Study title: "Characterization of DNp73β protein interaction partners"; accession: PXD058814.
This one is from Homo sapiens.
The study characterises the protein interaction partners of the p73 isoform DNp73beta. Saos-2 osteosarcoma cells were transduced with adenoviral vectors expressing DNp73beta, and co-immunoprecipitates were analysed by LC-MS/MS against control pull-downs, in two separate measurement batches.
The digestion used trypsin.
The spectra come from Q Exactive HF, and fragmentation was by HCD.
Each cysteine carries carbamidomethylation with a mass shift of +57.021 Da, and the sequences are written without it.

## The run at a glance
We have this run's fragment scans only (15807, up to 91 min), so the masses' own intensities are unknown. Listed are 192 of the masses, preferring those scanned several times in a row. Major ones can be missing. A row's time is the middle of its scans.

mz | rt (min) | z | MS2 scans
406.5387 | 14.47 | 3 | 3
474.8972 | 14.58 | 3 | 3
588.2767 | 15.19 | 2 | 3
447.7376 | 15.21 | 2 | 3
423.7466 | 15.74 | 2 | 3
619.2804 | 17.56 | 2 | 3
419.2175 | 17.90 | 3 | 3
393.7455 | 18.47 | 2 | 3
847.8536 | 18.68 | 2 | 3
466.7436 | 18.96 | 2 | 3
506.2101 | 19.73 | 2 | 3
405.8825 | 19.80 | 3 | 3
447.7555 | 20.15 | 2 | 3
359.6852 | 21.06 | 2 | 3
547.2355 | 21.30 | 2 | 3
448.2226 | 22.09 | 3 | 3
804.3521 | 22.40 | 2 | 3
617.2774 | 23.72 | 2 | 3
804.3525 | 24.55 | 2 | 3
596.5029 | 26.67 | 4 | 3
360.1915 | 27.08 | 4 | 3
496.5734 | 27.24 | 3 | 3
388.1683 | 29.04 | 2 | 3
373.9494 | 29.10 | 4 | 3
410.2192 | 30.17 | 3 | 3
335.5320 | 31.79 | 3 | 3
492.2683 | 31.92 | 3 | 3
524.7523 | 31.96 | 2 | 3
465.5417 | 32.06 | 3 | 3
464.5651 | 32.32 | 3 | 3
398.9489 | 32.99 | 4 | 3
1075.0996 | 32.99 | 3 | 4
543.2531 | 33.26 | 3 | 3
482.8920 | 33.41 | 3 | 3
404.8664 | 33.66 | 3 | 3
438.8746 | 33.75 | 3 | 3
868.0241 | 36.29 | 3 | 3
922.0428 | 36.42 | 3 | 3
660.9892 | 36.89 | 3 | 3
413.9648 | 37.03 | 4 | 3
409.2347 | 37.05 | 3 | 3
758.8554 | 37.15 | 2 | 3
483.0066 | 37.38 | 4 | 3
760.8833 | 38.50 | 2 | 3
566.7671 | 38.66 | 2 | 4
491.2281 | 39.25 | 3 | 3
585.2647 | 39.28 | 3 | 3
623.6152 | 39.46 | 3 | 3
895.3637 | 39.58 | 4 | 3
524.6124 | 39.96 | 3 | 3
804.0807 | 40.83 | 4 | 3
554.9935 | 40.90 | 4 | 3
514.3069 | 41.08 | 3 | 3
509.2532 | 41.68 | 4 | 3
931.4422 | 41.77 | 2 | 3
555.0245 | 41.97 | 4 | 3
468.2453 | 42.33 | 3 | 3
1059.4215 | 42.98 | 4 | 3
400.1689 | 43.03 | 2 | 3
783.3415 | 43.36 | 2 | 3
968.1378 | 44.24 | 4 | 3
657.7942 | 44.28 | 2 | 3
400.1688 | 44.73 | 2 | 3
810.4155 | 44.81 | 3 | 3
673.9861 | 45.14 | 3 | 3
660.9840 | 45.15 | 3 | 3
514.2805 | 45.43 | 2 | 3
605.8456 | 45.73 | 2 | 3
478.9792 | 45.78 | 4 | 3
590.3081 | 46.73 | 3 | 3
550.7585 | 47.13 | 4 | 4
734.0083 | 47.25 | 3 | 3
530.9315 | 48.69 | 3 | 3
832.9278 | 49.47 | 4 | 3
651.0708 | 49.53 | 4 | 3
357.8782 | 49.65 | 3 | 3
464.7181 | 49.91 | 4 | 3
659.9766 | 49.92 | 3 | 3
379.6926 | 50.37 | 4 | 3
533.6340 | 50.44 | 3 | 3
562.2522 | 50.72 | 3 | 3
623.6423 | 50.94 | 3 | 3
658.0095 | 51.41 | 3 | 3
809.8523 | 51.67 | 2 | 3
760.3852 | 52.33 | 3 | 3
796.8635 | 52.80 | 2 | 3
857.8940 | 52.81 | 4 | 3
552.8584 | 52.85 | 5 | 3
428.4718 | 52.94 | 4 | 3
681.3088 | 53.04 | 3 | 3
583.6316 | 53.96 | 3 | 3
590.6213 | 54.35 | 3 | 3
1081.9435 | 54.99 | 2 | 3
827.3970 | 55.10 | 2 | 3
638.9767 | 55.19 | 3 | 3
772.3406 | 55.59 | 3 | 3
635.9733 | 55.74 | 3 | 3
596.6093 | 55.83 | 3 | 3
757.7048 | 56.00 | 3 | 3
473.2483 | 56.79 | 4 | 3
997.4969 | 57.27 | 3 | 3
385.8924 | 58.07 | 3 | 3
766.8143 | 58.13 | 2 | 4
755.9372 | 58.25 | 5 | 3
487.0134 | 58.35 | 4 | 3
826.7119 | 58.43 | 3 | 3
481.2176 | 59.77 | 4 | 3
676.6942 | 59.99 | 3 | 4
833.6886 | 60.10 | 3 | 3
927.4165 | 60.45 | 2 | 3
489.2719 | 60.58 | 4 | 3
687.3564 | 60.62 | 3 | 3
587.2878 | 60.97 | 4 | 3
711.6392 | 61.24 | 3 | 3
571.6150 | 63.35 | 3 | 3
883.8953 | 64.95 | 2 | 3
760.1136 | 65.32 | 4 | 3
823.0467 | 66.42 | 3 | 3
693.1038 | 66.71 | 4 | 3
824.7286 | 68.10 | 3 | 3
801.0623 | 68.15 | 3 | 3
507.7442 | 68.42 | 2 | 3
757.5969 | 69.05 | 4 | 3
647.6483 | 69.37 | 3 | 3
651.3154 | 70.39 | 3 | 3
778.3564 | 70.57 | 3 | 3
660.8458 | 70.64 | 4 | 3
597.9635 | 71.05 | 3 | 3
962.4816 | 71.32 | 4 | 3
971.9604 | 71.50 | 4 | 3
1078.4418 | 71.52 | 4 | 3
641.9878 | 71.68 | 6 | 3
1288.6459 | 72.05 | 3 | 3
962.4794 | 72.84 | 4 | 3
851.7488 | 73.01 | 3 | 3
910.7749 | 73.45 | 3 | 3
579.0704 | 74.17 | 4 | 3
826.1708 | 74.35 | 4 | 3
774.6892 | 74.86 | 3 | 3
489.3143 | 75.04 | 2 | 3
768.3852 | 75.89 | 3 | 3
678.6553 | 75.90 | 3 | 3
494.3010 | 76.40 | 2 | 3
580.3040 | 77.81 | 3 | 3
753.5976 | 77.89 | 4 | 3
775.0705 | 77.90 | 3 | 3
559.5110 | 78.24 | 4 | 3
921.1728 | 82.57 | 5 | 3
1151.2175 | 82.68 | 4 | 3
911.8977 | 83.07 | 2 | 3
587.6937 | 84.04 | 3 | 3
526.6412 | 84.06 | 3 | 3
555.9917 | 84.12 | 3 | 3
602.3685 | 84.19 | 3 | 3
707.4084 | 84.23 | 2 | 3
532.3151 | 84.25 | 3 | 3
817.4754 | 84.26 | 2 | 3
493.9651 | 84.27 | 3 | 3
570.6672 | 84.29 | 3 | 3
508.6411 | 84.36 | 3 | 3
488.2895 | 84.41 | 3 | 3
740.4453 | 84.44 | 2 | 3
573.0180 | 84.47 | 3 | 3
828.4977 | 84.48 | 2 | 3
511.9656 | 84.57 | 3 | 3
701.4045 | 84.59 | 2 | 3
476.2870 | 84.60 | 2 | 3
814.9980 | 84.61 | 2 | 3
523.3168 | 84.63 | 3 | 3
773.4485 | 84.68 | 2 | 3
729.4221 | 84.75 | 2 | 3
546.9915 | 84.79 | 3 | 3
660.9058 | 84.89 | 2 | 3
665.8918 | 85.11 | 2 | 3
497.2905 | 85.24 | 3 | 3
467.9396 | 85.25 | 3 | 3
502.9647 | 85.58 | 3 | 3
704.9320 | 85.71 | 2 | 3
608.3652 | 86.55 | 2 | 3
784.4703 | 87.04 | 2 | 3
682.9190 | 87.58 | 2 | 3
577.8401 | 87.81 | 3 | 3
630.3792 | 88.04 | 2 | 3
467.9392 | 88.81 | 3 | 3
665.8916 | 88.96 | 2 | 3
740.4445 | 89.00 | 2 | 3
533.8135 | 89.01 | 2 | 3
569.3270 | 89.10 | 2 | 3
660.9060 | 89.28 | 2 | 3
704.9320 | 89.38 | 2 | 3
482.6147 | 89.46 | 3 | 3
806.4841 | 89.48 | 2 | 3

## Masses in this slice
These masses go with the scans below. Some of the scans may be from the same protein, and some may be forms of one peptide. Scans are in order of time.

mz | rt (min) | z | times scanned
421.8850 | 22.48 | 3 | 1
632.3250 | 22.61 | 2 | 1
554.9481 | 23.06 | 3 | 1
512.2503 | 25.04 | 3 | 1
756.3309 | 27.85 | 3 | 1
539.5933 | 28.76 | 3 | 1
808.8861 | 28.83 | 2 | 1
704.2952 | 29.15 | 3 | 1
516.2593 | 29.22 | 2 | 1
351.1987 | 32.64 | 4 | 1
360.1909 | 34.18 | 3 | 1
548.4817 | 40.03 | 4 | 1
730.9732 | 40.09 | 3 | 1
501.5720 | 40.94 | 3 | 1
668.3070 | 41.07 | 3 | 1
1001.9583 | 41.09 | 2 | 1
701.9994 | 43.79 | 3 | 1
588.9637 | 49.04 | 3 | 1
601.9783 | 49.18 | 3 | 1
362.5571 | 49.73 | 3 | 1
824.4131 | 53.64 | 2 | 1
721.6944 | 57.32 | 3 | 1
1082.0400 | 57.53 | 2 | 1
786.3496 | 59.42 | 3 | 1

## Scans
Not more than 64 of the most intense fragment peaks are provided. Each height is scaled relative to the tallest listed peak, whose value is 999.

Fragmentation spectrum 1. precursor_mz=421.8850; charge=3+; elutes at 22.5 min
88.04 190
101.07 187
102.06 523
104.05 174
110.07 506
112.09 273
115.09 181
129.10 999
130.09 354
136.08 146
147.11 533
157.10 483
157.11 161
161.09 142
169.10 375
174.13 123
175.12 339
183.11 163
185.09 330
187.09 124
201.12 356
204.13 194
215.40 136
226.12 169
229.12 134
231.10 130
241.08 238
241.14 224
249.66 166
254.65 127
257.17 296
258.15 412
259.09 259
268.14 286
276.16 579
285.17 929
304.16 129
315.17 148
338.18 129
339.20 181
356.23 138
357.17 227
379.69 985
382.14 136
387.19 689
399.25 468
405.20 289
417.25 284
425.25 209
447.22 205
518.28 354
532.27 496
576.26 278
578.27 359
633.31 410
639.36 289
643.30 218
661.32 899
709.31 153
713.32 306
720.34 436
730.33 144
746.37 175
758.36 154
Peak identities: y1 147.11; y2 276.16; y3 405.20; y4 518.28; y5 633.31; y6 720.34; b3 356.23; b7 746.37; y1-H2O 129.10; y1-NH3 130.09; y2-H2O 258.15; y3-H2O 387.19; b3-NH3 339.20; b4-H2O 425.25; internal-LNS 315.17; Imm-D 88.04; Imm-E 102.06
Likeliest peptide: KLNSTSDIEEK
Match confidence: very strong
Close rivals: n/a

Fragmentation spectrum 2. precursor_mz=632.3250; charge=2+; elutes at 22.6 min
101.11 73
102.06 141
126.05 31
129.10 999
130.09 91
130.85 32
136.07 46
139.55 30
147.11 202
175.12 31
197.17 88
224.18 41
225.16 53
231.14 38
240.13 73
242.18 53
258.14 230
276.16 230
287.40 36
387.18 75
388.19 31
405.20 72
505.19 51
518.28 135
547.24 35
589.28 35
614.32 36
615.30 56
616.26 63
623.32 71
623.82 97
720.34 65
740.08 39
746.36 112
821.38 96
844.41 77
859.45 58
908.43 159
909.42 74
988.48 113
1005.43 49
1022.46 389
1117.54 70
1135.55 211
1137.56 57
Same neutral mass as scan 1, in a different charge state and at about the same time. The peaks in common include that scan's b7, y1, y2, y3, y4 and y6.
Peak identities: y1 147.11; y2 276.16; y3 405.20; y4 518.28; y6 720.34; y7 821.38; y8 908.43; y9 1022.46; y10 1135.55; b2 242.18; b7 746.36; b8 859.45; b9 988.48; b10 1117.54; y1-H2O 129.10; y1-NH3 130.09; y2-H2O 258.14; y3-H2O 387.18; y5-H2O 615.30; y9-NH3 1005.43; b2-H2O 224.18; b2-NH3 225.16; b6-NH3 614.32; a1 101.11; precursor-H2O^2 623.32; precursor-NH3^2 623.82; Imm-E 102.06
Likeliest peptide: KLNSTSDIEEK
Match confidence: very strong
Close rivals: n/a

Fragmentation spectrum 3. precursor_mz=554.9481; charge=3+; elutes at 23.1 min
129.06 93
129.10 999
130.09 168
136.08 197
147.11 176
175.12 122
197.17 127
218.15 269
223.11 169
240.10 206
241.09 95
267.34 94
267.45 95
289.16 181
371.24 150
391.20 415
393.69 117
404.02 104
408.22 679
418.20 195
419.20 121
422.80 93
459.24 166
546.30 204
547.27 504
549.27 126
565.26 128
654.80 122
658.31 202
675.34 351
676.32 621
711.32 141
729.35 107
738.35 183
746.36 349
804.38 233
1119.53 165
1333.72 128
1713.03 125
Compared with scan 2, this peptide measures about 399.19 Da heavier. Shared peaks include that scan's b7. Moved by the same mass: scan 2's y1 to 546.30 (y4 here), y2 to 675.34 (y5 here), y3 to 804.38 (y6 here), y6 to 1119.53 (y9 here).
Peak identities: y1 175.12; y2 289.16; y3 418.20; y4 546.30; y5 675.34; y6 804.38; y7^2 459.24; y9 1119.53; y12^2 711.32; b7 746.36; y5-NH3 658.31; y6-H2O^2 393.69; b7-NH3 729.35; precursor-NH3^3 549.27
Likeliest peptide: KLNSTSDIEEKENR
Match confidence: very strong
Close rivals: n/a

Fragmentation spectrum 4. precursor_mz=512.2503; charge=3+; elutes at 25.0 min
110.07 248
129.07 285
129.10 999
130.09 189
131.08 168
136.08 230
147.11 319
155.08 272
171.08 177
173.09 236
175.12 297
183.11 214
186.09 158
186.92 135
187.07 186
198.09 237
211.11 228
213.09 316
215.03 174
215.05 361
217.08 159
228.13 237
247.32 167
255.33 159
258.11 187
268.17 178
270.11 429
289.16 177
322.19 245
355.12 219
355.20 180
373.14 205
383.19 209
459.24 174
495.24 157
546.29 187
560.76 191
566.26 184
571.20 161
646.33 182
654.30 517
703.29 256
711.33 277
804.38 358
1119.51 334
Compared with scan 3, the neutral mass is about 128.09 Da lighter. Recurring here: that scan's y1, y2, y4, y6, y7^2, y9 and y12^2.
Peak identities: y1 175.12; y2 289.16; y4 546.29; y6 804.38; y7^2 459.24; y9 1119.51; y11^2 654.30; y12^2 711.33; b2 228.13; b2-NH3 211.11
Likeliest peptide: LNSTSDIEEKENR
Match confidence: very strong
Close rivals: n/a

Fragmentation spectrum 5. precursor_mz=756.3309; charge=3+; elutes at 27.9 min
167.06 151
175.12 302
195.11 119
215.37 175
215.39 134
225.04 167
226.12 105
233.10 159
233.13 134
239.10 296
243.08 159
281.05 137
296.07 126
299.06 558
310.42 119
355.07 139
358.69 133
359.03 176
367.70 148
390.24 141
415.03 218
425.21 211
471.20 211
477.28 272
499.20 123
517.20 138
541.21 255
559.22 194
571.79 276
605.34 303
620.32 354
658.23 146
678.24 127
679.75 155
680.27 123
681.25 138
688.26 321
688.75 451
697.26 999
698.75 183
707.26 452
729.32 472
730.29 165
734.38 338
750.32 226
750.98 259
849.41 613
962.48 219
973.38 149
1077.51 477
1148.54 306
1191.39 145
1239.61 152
Peak identities: y1 175.12; y3 390.24; y4 477.28; y5 605.34; y6 734.38; y6^2 367.70; y7 849.41; y7^2 425.21; y8 962.48; y9 1077.51; y10 1148.54; y6-H2O^2 358.69; b2-H2O 243.08; a2 233.10; precursor-H2O^3 750.32
Likeliest peptide: EMDKNENEEADLDEQSSKR
Match confidence: very strong
Close rivals: n/a

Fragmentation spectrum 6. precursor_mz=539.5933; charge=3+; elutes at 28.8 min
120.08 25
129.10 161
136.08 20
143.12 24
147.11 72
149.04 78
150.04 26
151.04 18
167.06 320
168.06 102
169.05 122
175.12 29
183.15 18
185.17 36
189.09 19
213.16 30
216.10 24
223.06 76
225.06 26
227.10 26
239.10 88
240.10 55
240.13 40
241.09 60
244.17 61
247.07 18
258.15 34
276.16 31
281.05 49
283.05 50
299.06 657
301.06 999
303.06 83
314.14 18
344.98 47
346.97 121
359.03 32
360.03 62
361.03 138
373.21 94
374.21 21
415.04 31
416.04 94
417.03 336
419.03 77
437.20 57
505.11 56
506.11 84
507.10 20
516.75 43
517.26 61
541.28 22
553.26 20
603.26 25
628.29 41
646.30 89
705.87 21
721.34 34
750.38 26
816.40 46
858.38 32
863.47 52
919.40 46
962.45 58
Peak identities: y1 147.11; y2 276.16; y3 373.21; y5 517.26; y6 646.30; y8 816.40; b2 258.15; b8 858.38; y1-H2O 129.10; y6-H2O 628.29; b2-H2O 240.13; b5-H2O 553.26
Likeliest peptide: EKPTDTEGLEGSPEK
Match confidence: strong
Close rivals: n/a

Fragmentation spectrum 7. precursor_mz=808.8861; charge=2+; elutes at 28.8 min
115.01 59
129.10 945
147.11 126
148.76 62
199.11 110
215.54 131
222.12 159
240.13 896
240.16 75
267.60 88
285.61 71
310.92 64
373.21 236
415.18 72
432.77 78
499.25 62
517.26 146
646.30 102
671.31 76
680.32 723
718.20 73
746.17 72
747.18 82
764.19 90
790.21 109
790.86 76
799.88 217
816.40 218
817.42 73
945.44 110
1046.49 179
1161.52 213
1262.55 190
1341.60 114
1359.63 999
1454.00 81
The same neutral mass as scan 6, at another charge and at about the same time. Recurring here: scan 6's y1, y3, y5, y6 and y8.
Peak identities: y1 147.11; y3 373.21; y5 517.26; y6 646.30; y8 816.40; y9 945.44; y10 1046.49; y11 1161.52; y12 1262.55; y13 1359.63; y13^2 680.32; b13 1341.60; b13^2 671.31; y1-H2O 129.10; y5-H2O 499.25; b2-H2O 240.13; precursor-H2O^2 799.88; internal-PT 199.11; internal-PTDT 415.18
Likeliest peptide: EKPTDTEGLEGSPEK
Match confidence: very strong
Close rivals: n/a

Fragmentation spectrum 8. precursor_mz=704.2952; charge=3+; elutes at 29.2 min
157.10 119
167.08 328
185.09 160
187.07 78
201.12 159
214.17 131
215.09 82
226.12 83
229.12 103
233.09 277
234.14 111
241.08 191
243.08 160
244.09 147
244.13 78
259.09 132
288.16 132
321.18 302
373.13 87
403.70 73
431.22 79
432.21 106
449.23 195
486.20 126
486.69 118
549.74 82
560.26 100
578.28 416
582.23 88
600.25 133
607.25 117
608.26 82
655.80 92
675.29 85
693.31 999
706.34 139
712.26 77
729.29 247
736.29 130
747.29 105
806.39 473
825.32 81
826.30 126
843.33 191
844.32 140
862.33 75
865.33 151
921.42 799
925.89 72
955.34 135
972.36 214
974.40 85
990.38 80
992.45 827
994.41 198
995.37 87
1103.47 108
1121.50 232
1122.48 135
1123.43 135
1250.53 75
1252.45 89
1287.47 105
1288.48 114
Against scan 5, this peptide measures about 156.11 Da lighter. Moved by the same mass: that scan's y4 to 321.18 (y3 here), y5 to 449.23 (y4 here), y6 to 578.28 (y5 here), y7 to 693.31 (y6 here), y8 to 806.39 (y7 here).
Peak identities: y2 234.14; y3 321.18; y4 449.23; y5 578.28; y6 693.31; y7 806.39; y7^2 403.70; y8 921.42; y9 992.45; y10 1121.50; y11 1250.53; y16^2 925.89; b6 747.29; b8 990.38; y4-H2O 431.22; y4-NH3 432.21; y5-H2O 560.26; y6-H2O 675.29; y10-H2O 1103.47; b2-H2O 243.08; b4-H2O 486.20; b4-NH3^2 244.09; b5-H2O 600.25; b6-H2O 729.29; b7-H2O 843.33; b7-NH3 844.32; b8-H2O 972.36; b8-H2O^2 486.69; b11-H2O 1287.47; b11-NH3 1288.48; a2 233.09; internal-AD 187.07; internal-DL-CO 201.12; internal-DL 229.12; internal-EE-H2O 241.08; internal-DK 244.13; internal-EE 259.09; internal-ENE 373.13
Likeliest peptide: EMDKNENEEADLDEQSSK
Match confidence: very strong
Close rivals: n/a

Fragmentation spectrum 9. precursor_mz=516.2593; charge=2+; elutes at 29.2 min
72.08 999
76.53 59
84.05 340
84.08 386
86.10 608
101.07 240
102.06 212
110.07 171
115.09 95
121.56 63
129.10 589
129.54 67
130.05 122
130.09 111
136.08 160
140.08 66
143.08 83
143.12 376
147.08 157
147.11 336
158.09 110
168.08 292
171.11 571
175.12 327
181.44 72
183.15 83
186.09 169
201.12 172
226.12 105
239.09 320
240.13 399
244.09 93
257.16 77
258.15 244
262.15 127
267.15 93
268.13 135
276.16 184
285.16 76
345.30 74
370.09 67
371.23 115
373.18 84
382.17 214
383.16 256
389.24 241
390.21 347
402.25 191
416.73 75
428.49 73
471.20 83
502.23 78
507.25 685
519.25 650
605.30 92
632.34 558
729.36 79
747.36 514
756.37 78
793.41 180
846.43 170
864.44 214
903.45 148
Peak identities: y1 175.12; y2 262.15; y3 390.21; y4 519.25; y5 632.34; y6 747.36; y7 846.43; y8 903.45; b2 186.09; b3 285.16; y3-NH3 373.18; y4-NH3 502.23; y6-H2O 729.36; b2-H2O 168.08; b3-H2O 267.15; b3-NH3 268.13; b4-H2O 382.17; b4-NH3 383.16; a1 101.07; a2 158.09; a3 257.16; precursor-H2O^2 507.25; Imm-V 72.08; Imm-E-H2O 84.05; Imm-L/I 86.10; Imm-E 102.06
Likeliest peptide: QGVDLEQSR
Match confidence: very strong
Close rivals: n/a

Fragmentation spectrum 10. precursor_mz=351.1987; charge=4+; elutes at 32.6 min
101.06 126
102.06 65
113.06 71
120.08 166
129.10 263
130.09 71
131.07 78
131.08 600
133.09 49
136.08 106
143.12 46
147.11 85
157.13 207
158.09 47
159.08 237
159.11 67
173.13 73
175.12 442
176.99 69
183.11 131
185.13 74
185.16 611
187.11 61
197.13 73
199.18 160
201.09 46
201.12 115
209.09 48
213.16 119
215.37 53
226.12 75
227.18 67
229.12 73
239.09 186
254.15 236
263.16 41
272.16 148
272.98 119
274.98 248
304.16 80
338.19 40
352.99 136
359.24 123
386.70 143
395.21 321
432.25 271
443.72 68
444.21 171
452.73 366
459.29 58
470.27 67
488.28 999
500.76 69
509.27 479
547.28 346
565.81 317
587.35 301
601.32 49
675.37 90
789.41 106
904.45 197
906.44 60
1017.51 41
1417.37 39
Peak identities: y1 175.12; y2 304.16; y3 432.25; y4 547.28; y5 675.37; y5^2 338.19; y6 789.41; y6^2 395.21; y7 904.45; y7^2 452.73; y8^2 509.27; y9^2 565.81; y10^2 601.32; b2 201.12; b3 272.16; y1-NH3 158.09; y6-NH3^2 386.70; y7-H2O^2 443.72; y7-NH3^2 444.21; y8-NH3^2 500.76; b2-H2O 183.11; b3-H2O 254.15; a2 173.13; internal-SA-CO 131.08; internal-AL-CO 157.13; internal-SA 159.08; internal-AL 185.13; internal-LL-CO 199.18; internal-LL 227.18; internal-LD 229.12; Imm-E 102.06
Likeliest peptide: ISALLDNKDKER
Match confidence: very strong
Close rivals: n/a

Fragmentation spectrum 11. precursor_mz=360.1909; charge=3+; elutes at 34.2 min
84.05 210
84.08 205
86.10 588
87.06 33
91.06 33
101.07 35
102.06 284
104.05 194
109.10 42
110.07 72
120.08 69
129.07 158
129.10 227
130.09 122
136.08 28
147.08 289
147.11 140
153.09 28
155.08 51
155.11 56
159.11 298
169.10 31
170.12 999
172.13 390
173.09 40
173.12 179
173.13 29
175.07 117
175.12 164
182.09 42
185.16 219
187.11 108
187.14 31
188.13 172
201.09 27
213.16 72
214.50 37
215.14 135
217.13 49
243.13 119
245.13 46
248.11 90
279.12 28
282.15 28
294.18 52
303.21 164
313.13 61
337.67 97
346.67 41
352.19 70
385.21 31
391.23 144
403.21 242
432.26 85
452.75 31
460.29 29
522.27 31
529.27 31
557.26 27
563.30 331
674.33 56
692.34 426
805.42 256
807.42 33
Peak identities: y1 175.12; y2 303.21; y3 432.26; y4 563.30; y4^2 282.15; y5 692.34; y5^2 346.67; y6 805.42; y6^2 403.21; y7^2 452.75; b2 175.07; y5-H2O 674.33; y5-H2O^2 337.67; a2 147.08; Imm-E-H2O 84.05; Imm-K-NH3 84.08; Imm-L/I 86.10; Imm-E 102.06; Imm-M 104.05
Likeliest peptide: SSVLEMEKR
Match confidence: very strong
Close rivals: n/a

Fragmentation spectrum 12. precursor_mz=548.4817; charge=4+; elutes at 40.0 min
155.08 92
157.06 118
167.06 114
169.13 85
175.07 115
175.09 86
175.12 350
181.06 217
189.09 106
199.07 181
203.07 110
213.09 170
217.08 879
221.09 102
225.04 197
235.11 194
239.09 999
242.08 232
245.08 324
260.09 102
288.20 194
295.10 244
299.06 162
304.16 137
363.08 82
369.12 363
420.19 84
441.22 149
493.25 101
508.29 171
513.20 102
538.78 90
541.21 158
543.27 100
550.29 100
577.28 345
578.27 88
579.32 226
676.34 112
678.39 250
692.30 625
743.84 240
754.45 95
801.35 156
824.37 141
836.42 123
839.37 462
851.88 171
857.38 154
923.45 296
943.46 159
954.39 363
Peak identities: y1 175.12; y2 304.16; y3 441.22; y6 857.38; y7^2 493.25; y12^2 743.84; y13^2 801.35; y14^2 851.88; b2 245.08; y6-H2O 839.37; y6-H2O^2 420.19; a2 217.08
Likeliest peptide: DEDETDGSEEVKETWHER
Match confidence: very strong
Close rivals: n/a

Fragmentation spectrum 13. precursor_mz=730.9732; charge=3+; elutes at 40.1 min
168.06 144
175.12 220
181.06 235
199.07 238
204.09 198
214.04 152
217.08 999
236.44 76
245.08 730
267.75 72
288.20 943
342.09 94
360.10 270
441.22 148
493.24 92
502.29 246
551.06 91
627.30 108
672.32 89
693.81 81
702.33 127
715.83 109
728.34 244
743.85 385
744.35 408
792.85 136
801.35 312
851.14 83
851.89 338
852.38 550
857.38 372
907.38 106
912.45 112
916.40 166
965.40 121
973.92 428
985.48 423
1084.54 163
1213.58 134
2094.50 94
Same neutral mass as scan 12, at another charge and at about the same time. The peaks in common include scan 12's b2, y1, y3, y6, y12^2, y13^2 and y14^2.
Peak identities: y1 175.12; y3 441.22; y4 627.30; y5 728.34; y6 857.38; y7 985.48; y7^2 493.24; y8 1084.54; y9 1213.58; y12^2 743.85; y13^2 801.35; y14^2 851.89; y15^2 916.40; y16^2 973.92; b2 245.08; b3 360.10; y13-NH3^2 792.85; y16-NH3^2 965.40; b3-H2O 342.09; a2 217.08; y12^2 M+1 744.35; y14^2 M+1 852.38
Likeliest peptide: DEDETDGSEEVKETWHER
Match confidence: very strong
Close rivals: n/a

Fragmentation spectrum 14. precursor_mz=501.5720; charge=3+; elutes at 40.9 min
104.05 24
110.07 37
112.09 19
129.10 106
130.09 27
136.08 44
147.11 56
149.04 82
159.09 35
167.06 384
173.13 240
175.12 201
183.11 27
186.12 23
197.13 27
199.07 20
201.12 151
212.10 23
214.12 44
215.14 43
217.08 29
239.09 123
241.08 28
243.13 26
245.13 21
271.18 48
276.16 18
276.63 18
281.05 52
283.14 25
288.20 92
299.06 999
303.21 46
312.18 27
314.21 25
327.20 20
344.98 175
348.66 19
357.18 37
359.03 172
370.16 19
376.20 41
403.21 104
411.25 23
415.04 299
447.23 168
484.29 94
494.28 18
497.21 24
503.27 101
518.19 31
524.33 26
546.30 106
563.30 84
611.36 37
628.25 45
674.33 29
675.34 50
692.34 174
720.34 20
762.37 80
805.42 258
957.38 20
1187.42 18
Peak identities: y1 175.12; y3 376.20; y4 447.23; y5 546.30; y6 675.34; y7 762.37; b5 497.21; b6 628.25; y2-NH3 245.13; Imm-M 104.05; Imm-H 110.07; Imm-R-NH3 112.09
Likeliest peptide: TGSHNMLSEVANSR
Match confidence: very strong
Close rivals: n/a

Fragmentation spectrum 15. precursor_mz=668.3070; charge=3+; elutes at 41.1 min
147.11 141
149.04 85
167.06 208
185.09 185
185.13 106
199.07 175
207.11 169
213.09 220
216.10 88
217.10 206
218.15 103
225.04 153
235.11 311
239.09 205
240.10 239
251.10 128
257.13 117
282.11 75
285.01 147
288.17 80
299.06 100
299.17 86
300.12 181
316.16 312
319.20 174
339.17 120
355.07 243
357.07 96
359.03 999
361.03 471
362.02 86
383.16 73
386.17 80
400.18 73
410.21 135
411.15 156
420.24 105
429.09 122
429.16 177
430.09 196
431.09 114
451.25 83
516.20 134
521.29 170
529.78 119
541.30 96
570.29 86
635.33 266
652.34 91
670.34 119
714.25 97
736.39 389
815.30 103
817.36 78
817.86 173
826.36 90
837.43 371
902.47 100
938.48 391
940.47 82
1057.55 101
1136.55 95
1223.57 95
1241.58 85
Peak identities: y1 147.11; y2 218.15; y3 319.20; y4 420.24; y5 521.29; y6 635.33; y7 736.39; y8 837.43; y9 938.48; y12 1241.58; b2 235.11; y8-H2O^2 410.21; y11-H2O 1136.55; y12-H2O 1223.57; y16-H2O^2 826.36; b2-H2O 217.10; b3-H2O 316.16; a2 207.11; internal-PDS 300.12; internal-PDSE 429.16; internal-PDSES 516.20
Likeliest peptide: FSVPDSESSETTTNTTTAK
Match confidence: very strong
Close rivals: n/a

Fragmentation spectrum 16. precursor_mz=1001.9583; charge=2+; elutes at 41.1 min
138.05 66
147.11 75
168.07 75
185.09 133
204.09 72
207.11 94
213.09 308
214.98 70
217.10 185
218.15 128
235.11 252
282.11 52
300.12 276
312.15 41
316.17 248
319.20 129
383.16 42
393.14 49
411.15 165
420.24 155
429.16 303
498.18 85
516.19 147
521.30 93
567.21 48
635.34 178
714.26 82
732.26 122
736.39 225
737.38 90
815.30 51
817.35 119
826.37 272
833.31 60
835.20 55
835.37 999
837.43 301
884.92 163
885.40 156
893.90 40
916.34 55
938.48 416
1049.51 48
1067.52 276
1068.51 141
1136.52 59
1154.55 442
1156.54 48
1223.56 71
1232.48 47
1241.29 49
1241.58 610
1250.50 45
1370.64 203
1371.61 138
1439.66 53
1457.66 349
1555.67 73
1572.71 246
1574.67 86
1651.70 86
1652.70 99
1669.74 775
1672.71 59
The same neutral mass as scan 15, in a different charge state and at about the same time. Recurring here: that scan's y3, y4, y5, y6, y7, y8, y9 and y12.
Peak identities: y1 147.11; y2 218.15; y3 319.20; y4 420.24; y5 521.30; y6 635.34; y7 736.39; y8 837.43; y9 938.48; y10 1067.52; y11 1154.55; y12 1241.58; y13 1370.64; y14 1457.66; y15 1572.71; y16 1669.74; y16^2 835.37; b2 235.11; y10-H2O 1049.51; y12-H2O 1223.56; y14-H2O 1439.66; y15-NH3 1555.67; y16-NH3 1652.70; y16-H2O^2 826.37; b2-H2O 217.10; b3-H2O 316.17; a2 207.11; internal-PD-CO 185.09; internal-PD 213.09; internal-PDS-H2O 282.11; internal-PDS 300.12; internal-PDSE 429.16; internal-PDSES 516.19
Likeliest peptide: FSVPDSESSETTTNTTTAK
Match confidence: very strong
Close rivals: n/a

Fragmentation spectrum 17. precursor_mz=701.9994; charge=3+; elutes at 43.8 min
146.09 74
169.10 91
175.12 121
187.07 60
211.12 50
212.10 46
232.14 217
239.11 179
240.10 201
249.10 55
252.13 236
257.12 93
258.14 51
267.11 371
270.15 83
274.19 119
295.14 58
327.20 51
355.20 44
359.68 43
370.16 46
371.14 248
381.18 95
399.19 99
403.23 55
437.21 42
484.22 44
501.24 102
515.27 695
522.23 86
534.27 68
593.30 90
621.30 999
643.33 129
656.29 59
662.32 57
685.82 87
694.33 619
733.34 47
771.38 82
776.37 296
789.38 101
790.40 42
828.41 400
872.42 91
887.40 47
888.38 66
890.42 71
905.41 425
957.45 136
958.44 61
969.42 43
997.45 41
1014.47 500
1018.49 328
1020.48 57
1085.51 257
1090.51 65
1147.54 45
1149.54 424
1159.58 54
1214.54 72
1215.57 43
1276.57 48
Peak identities: y1 175.12; y2 232.14; y4 515.27; y4^2 258.14; y5 643.33; y6 771.38; y7 828.41; y8 957.45; y9 1014.47; y10 1085.51; y11 1214.54; b2 267.11; b5 522.23; b6 621.30; b7^2 359.68; b8 789.38; b9 890.42; b11 1090.51; b12 1147.54; b13 1276.57; y9-NH3 997.45; y14-H2O^2 733.34; b2-H2O 249.10; b9-H2O 872.42; b10-H2O^2 501.24; a2 239.11; a6 593.30; internal-PA 169.10; internal-GE 187.07; internal-PAT-H2O 252.13; internal-QQ 257.12; internal-PAT 270.15; internal-PSAV 355.20; internal-PATE 399.19
Likeliest peptide: HEPSAVPATEAGEGQQPWGR
Match confidence: very strong
Close rivals: n/a

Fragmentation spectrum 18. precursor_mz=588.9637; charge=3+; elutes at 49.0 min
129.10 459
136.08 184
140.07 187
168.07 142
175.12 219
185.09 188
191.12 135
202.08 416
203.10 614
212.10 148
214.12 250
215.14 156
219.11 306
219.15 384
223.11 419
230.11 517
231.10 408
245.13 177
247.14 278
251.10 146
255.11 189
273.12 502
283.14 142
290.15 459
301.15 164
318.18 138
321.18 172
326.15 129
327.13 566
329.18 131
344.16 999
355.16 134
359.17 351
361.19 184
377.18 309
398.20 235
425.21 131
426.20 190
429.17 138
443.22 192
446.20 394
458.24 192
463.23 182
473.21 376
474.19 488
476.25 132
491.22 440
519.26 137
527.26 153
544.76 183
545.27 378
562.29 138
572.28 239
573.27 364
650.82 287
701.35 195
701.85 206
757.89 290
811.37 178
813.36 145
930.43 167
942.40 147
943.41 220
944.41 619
Peak identities: y1 175.12; y11^2 650.82; y12^2 701.35; y13^2 757.89; b2 251.10; b5 562.29; y8-H2O 930.43; b8-NH3^2 458.24; a2 223.11; Imm-Y 136.08; y12^2 M+1 701.85
Likeliest peptide: SYLTPVRDEEAESLR
Match confidence: strong
Close rivals: n/a

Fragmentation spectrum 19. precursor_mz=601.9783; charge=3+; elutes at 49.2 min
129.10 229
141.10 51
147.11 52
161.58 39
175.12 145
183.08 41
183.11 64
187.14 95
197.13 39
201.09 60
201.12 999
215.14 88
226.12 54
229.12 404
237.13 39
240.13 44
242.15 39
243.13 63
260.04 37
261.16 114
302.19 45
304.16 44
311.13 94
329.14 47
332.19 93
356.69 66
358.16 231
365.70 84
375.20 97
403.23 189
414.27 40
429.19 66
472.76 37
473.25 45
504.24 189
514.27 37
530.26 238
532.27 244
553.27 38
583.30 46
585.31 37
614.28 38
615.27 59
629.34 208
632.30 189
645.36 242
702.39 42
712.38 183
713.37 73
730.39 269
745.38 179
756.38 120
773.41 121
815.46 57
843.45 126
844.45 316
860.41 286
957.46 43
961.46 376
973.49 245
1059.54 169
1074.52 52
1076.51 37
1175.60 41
Peak identities: y1 175.12; y2 304.16; y3 375.20; y4 504.24; y5 632.30; y6 745.38; y7 860.41; y8 961.46; y9 1074.52; y10 1175.60; b4 473.25; b4^2 237.13; b5 530.26; b6 629.34; b7 730.39; b7^2 365.70; b8 843.45; b9^2 472.76; b10 1059.54; y5-H2O 614.28; y5-NH3 615.27; b7-H2O 712.38; b7-NH3 713.37; b7-H2O^2 356.69; a7 702.39; internal-QEA-H2O 311.13; internal-QEA 329.14
Likeliest peptide: RSTQGVTLTDLQEAER
Match confidence: very strong
Close rivals: n/a
Likely also present: DLEAQIEAANK (2+), giving y1 147.11; b2 229.12; y2 261.16; y3 332.19; b3 358.16; y4 403.23; b4 429.19; y5 532.27; y6 645.36; y8 844.45; y9 973.49

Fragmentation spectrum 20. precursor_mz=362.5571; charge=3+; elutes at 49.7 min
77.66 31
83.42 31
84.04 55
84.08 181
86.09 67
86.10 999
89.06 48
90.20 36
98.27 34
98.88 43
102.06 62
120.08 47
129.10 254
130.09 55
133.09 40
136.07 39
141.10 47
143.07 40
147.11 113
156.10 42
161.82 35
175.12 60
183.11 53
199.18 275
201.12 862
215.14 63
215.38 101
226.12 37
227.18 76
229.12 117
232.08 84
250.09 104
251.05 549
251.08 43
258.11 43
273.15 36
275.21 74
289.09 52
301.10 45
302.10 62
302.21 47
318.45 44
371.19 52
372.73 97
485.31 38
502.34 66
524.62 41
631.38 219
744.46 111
Peak identities: y1 147.11; y2 275.21; y4 502.34; y5 631.38; y6 744.46; y6^2 372.73; b2 229.12; y1-H2O 129.10; y1-NH3 130.09; y4-NH3 485.31; a2 201.12; internal-LL-CO 199.18; internal-LL 227.18; internal-EQ 258.11; internal-LEQ 371.19; Imm-E-H2O 84.04; Imm-K-NH3 84.08; Imm-L/I 86.10; Imm-E 102.06
Likeliest peptide: DLLLEQVKK
Match confidence: very strong
Close rivals: n/a

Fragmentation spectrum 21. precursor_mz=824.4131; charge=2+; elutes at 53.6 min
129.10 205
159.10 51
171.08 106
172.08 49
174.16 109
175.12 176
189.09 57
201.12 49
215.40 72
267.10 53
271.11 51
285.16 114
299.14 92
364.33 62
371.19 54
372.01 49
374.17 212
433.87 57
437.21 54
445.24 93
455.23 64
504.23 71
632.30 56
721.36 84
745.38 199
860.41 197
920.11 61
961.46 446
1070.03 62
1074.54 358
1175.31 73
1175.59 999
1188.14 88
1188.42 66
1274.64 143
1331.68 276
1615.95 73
Against scan 19, the neutral mass is about 156.10 Da lighter. The peaks in common include that scan's y1, y4, y5, y6, y7, y8, y9 and y10. Moved by the same mass: that scan's b5 to 374.17 (b4 here).
Peak identities: y1 175.12; y4 504.23; y5 632.30; y6 745.38; y7 860.41; y8 961.46; y9 1074.54; y10 1175.59; y12 1331.68; b2 189.09; b4 374.17; y13-H2O^2 721.36; b2-H2O 171.08; b3-H2O 299.14; b5-H2O 455.23; internal-VT 201.12; internal-QGV 285.16
Likeliest peptide: STQGVTLTDLQEAER
Match confidence: very strong
Close rivals: n/a

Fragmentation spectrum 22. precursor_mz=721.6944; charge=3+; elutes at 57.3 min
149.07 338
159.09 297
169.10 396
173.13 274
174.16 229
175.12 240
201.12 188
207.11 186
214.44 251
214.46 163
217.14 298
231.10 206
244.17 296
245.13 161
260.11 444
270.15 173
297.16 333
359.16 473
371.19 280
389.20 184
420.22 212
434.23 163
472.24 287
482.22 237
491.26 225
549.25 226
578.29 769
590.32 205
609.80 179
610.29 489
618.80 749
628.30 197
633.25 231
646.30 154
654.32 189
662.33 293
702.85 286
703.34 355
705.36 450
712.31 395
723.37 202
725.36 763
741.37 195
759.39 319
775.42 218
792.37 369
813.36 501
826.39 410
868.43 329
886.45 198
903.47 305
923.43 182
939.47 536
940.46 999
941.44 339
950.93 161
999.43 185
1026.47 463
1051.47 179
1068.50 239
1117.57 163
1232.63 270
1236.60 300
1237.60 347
Peak identities: y1 175.12; y4 420.22; y5 491.26; y6 578.29; y7 725.36; y8 826.39; y9 940.46; y10 1068.50; y12 1236.60; y12^2 618.80; y13^2 654.32; y14^2 702.85; b4 389.20; b6 646.30; b7 759.39; y9-NH3 923.43; y10-NH3 1051.47; y12-H2O^2 609.80; y12-NH3^2 610.29; b3-H2O 270.15; b4-H2O 371.19; b6-H2O 628.30; b7-H2O 741.37; internal-PAQ 297.16; internal-TEQ 359.16; internal-ITEQ 472.24; y14^2 M+1 703.34; y12 M+1 1237.60
Likeliest peptide: SSITEQIPAPAQNTFSASSAR
Match confidence: very strong
Close rivals: n/a

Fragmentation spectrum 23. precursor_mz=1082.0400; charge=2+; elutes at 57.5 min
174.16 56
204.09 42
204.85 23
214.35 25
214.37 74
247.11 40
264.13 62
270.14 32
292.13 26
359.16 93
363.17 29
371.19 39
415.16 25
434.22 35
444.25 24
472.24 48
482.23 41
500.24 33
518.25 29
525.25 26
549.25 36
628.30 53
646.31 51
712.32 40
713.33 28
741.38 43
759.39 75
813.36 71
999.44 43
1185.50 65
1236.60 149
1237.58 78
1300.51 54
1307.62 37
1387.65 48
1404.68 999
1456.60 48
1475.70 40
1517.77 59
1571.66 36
The same neutral mass as scan 22, at another charge and at about the same time. Recurring here: that scan's b6, b7 and y12.
Peak identities: y12 1236.60; y13 1307.62; y14 1404.68; y15 1517.77; b5 518.25; b6 646.31; b7 759.39; y14-NH3 1387.65; b3-H2O 270.14; b4-H2O 371.19; b5-H2O 500.24; b6-H2O 628.30; b7-H2O 741.38; internal-TEQ 359.16; internal-ITEQ 472.24
Likeliest peptide: SSITEQIPAPAQNTFSASSAR
Match confidence: strong
Close rivals: n/a

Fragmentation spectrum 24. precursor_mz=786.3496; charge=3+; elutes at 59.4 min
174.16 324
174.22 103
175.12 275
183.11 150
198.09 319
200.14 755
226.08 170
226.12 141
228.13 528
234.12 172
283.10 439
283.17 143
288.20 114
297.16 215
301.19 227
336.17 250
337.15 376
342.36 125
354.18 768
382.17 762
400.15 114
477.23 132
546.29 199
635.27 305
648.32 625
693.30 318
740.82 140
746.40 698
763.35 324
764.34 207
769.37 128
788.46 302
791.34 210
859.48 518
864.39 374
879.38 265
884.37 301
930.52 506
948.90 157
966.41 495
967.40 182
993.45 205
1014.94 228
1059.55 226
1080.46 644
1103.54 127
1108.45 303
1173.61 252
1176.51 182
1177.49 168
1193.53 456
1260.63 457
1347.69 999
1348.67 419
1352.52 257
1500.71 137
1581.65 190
Peak identities: y6 648.32; y7 763.35; y7^2 382.17; y8 864.39; y9 993.45; y10 1108.45; y12 1352.52; y13^2 740.82; y14 1581.65; y14^2 791.34; y15^2 884.37; y17^2 1014.94; y16-H2O^2 948.90; b3-H2O 198.09
Likeliest peptide: GTGINFWTKDEDETDGSEEVK
Match confidence: very strong
Close rivals: n/a

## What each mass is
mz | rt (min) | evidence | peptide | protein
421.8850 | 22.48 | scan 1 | KLNSTSDIEEK | PPP1R12B
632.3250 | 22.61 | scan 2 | KLNSTSDIEEK | PPP1R12B
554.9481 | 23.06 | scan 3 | KLNSTSDIEEKENR | PPP1R12B
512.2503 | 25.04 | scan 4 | LNSTSDIEEKENR | PPP1R12B
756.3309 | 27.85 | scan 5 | EMDKNENEEADLDEQSSKR | PPP1R12B
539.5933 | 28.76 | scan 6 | EKPTDTEGLEGSPEK | PPP1R12B
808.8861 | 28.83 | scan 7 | EKPTDTEGLEGSPEK | PPP1R12B
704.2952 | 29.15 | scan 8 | EMDKNENEEADLDEQSSK | PPP1R12B
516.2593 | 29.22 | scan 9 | QGVDLEQSR | PPP1R12B
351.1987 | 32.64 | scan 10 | ISALLDNKDKER | PPP1R12B
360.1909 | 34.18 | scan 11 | SSVLEMEKR | PPP1R12B
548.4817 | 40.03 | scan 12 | DEDETDGSEEVKETWHER | PPP1R12B
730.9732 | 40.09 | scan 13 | DEDETDGSEEVKETWHER | PPP1R12B
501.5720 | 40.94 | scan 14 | TGSHNMLSEVANSR | PPP1R12B
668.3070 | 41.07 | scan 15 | FSVPDSESSETTTNTTTAK | PPP1R12B
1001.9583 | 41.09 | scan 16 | FSVPDSESSETTTNTTTAK | PPP1R12B
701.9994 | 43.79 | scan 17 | HEPSAVPATEAGEGQQPWGR | PPP1R12B
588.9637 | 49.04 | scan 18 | SYLTPVRDEEAESLR | PPP1R12B
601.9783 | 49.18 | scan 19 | RSTQGVTLTDLQEAER | PPP1R12B
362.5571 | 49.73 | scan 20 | DLLLEQVKK | PPP1R12B
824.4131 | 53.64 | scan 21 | STQGVTLTDLQEAER | PPP1R12B
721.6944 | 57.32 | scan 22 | SSITEQIPAPAQNTFSASSAR | PPP1R12B
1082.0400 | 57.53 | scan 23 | SSITEQIPAPAQNTFSASSAR | PPP1R12B
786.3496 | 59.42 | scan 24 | GTGINFWTKDEDETDGSEEVK | PPP1R12B

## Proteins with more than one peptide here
- Scans 1, 2, 3, 4, 5, 6, 7, 8, 9, 10, 11, 12, 13, 14, 15, 16, 17, 18, 19, 20, 21, 22, 23 and 24: 19 peptides of Protein phosphatase 1 regulatory subunit 12B (PPP1R12B, O60237). These scans cover residues 171-188, 397-417, 445-458, 477-488, 501-514, 618-632, 644-659, 676-710, 755-792, 807-833 and 929-937 of its 982 residues.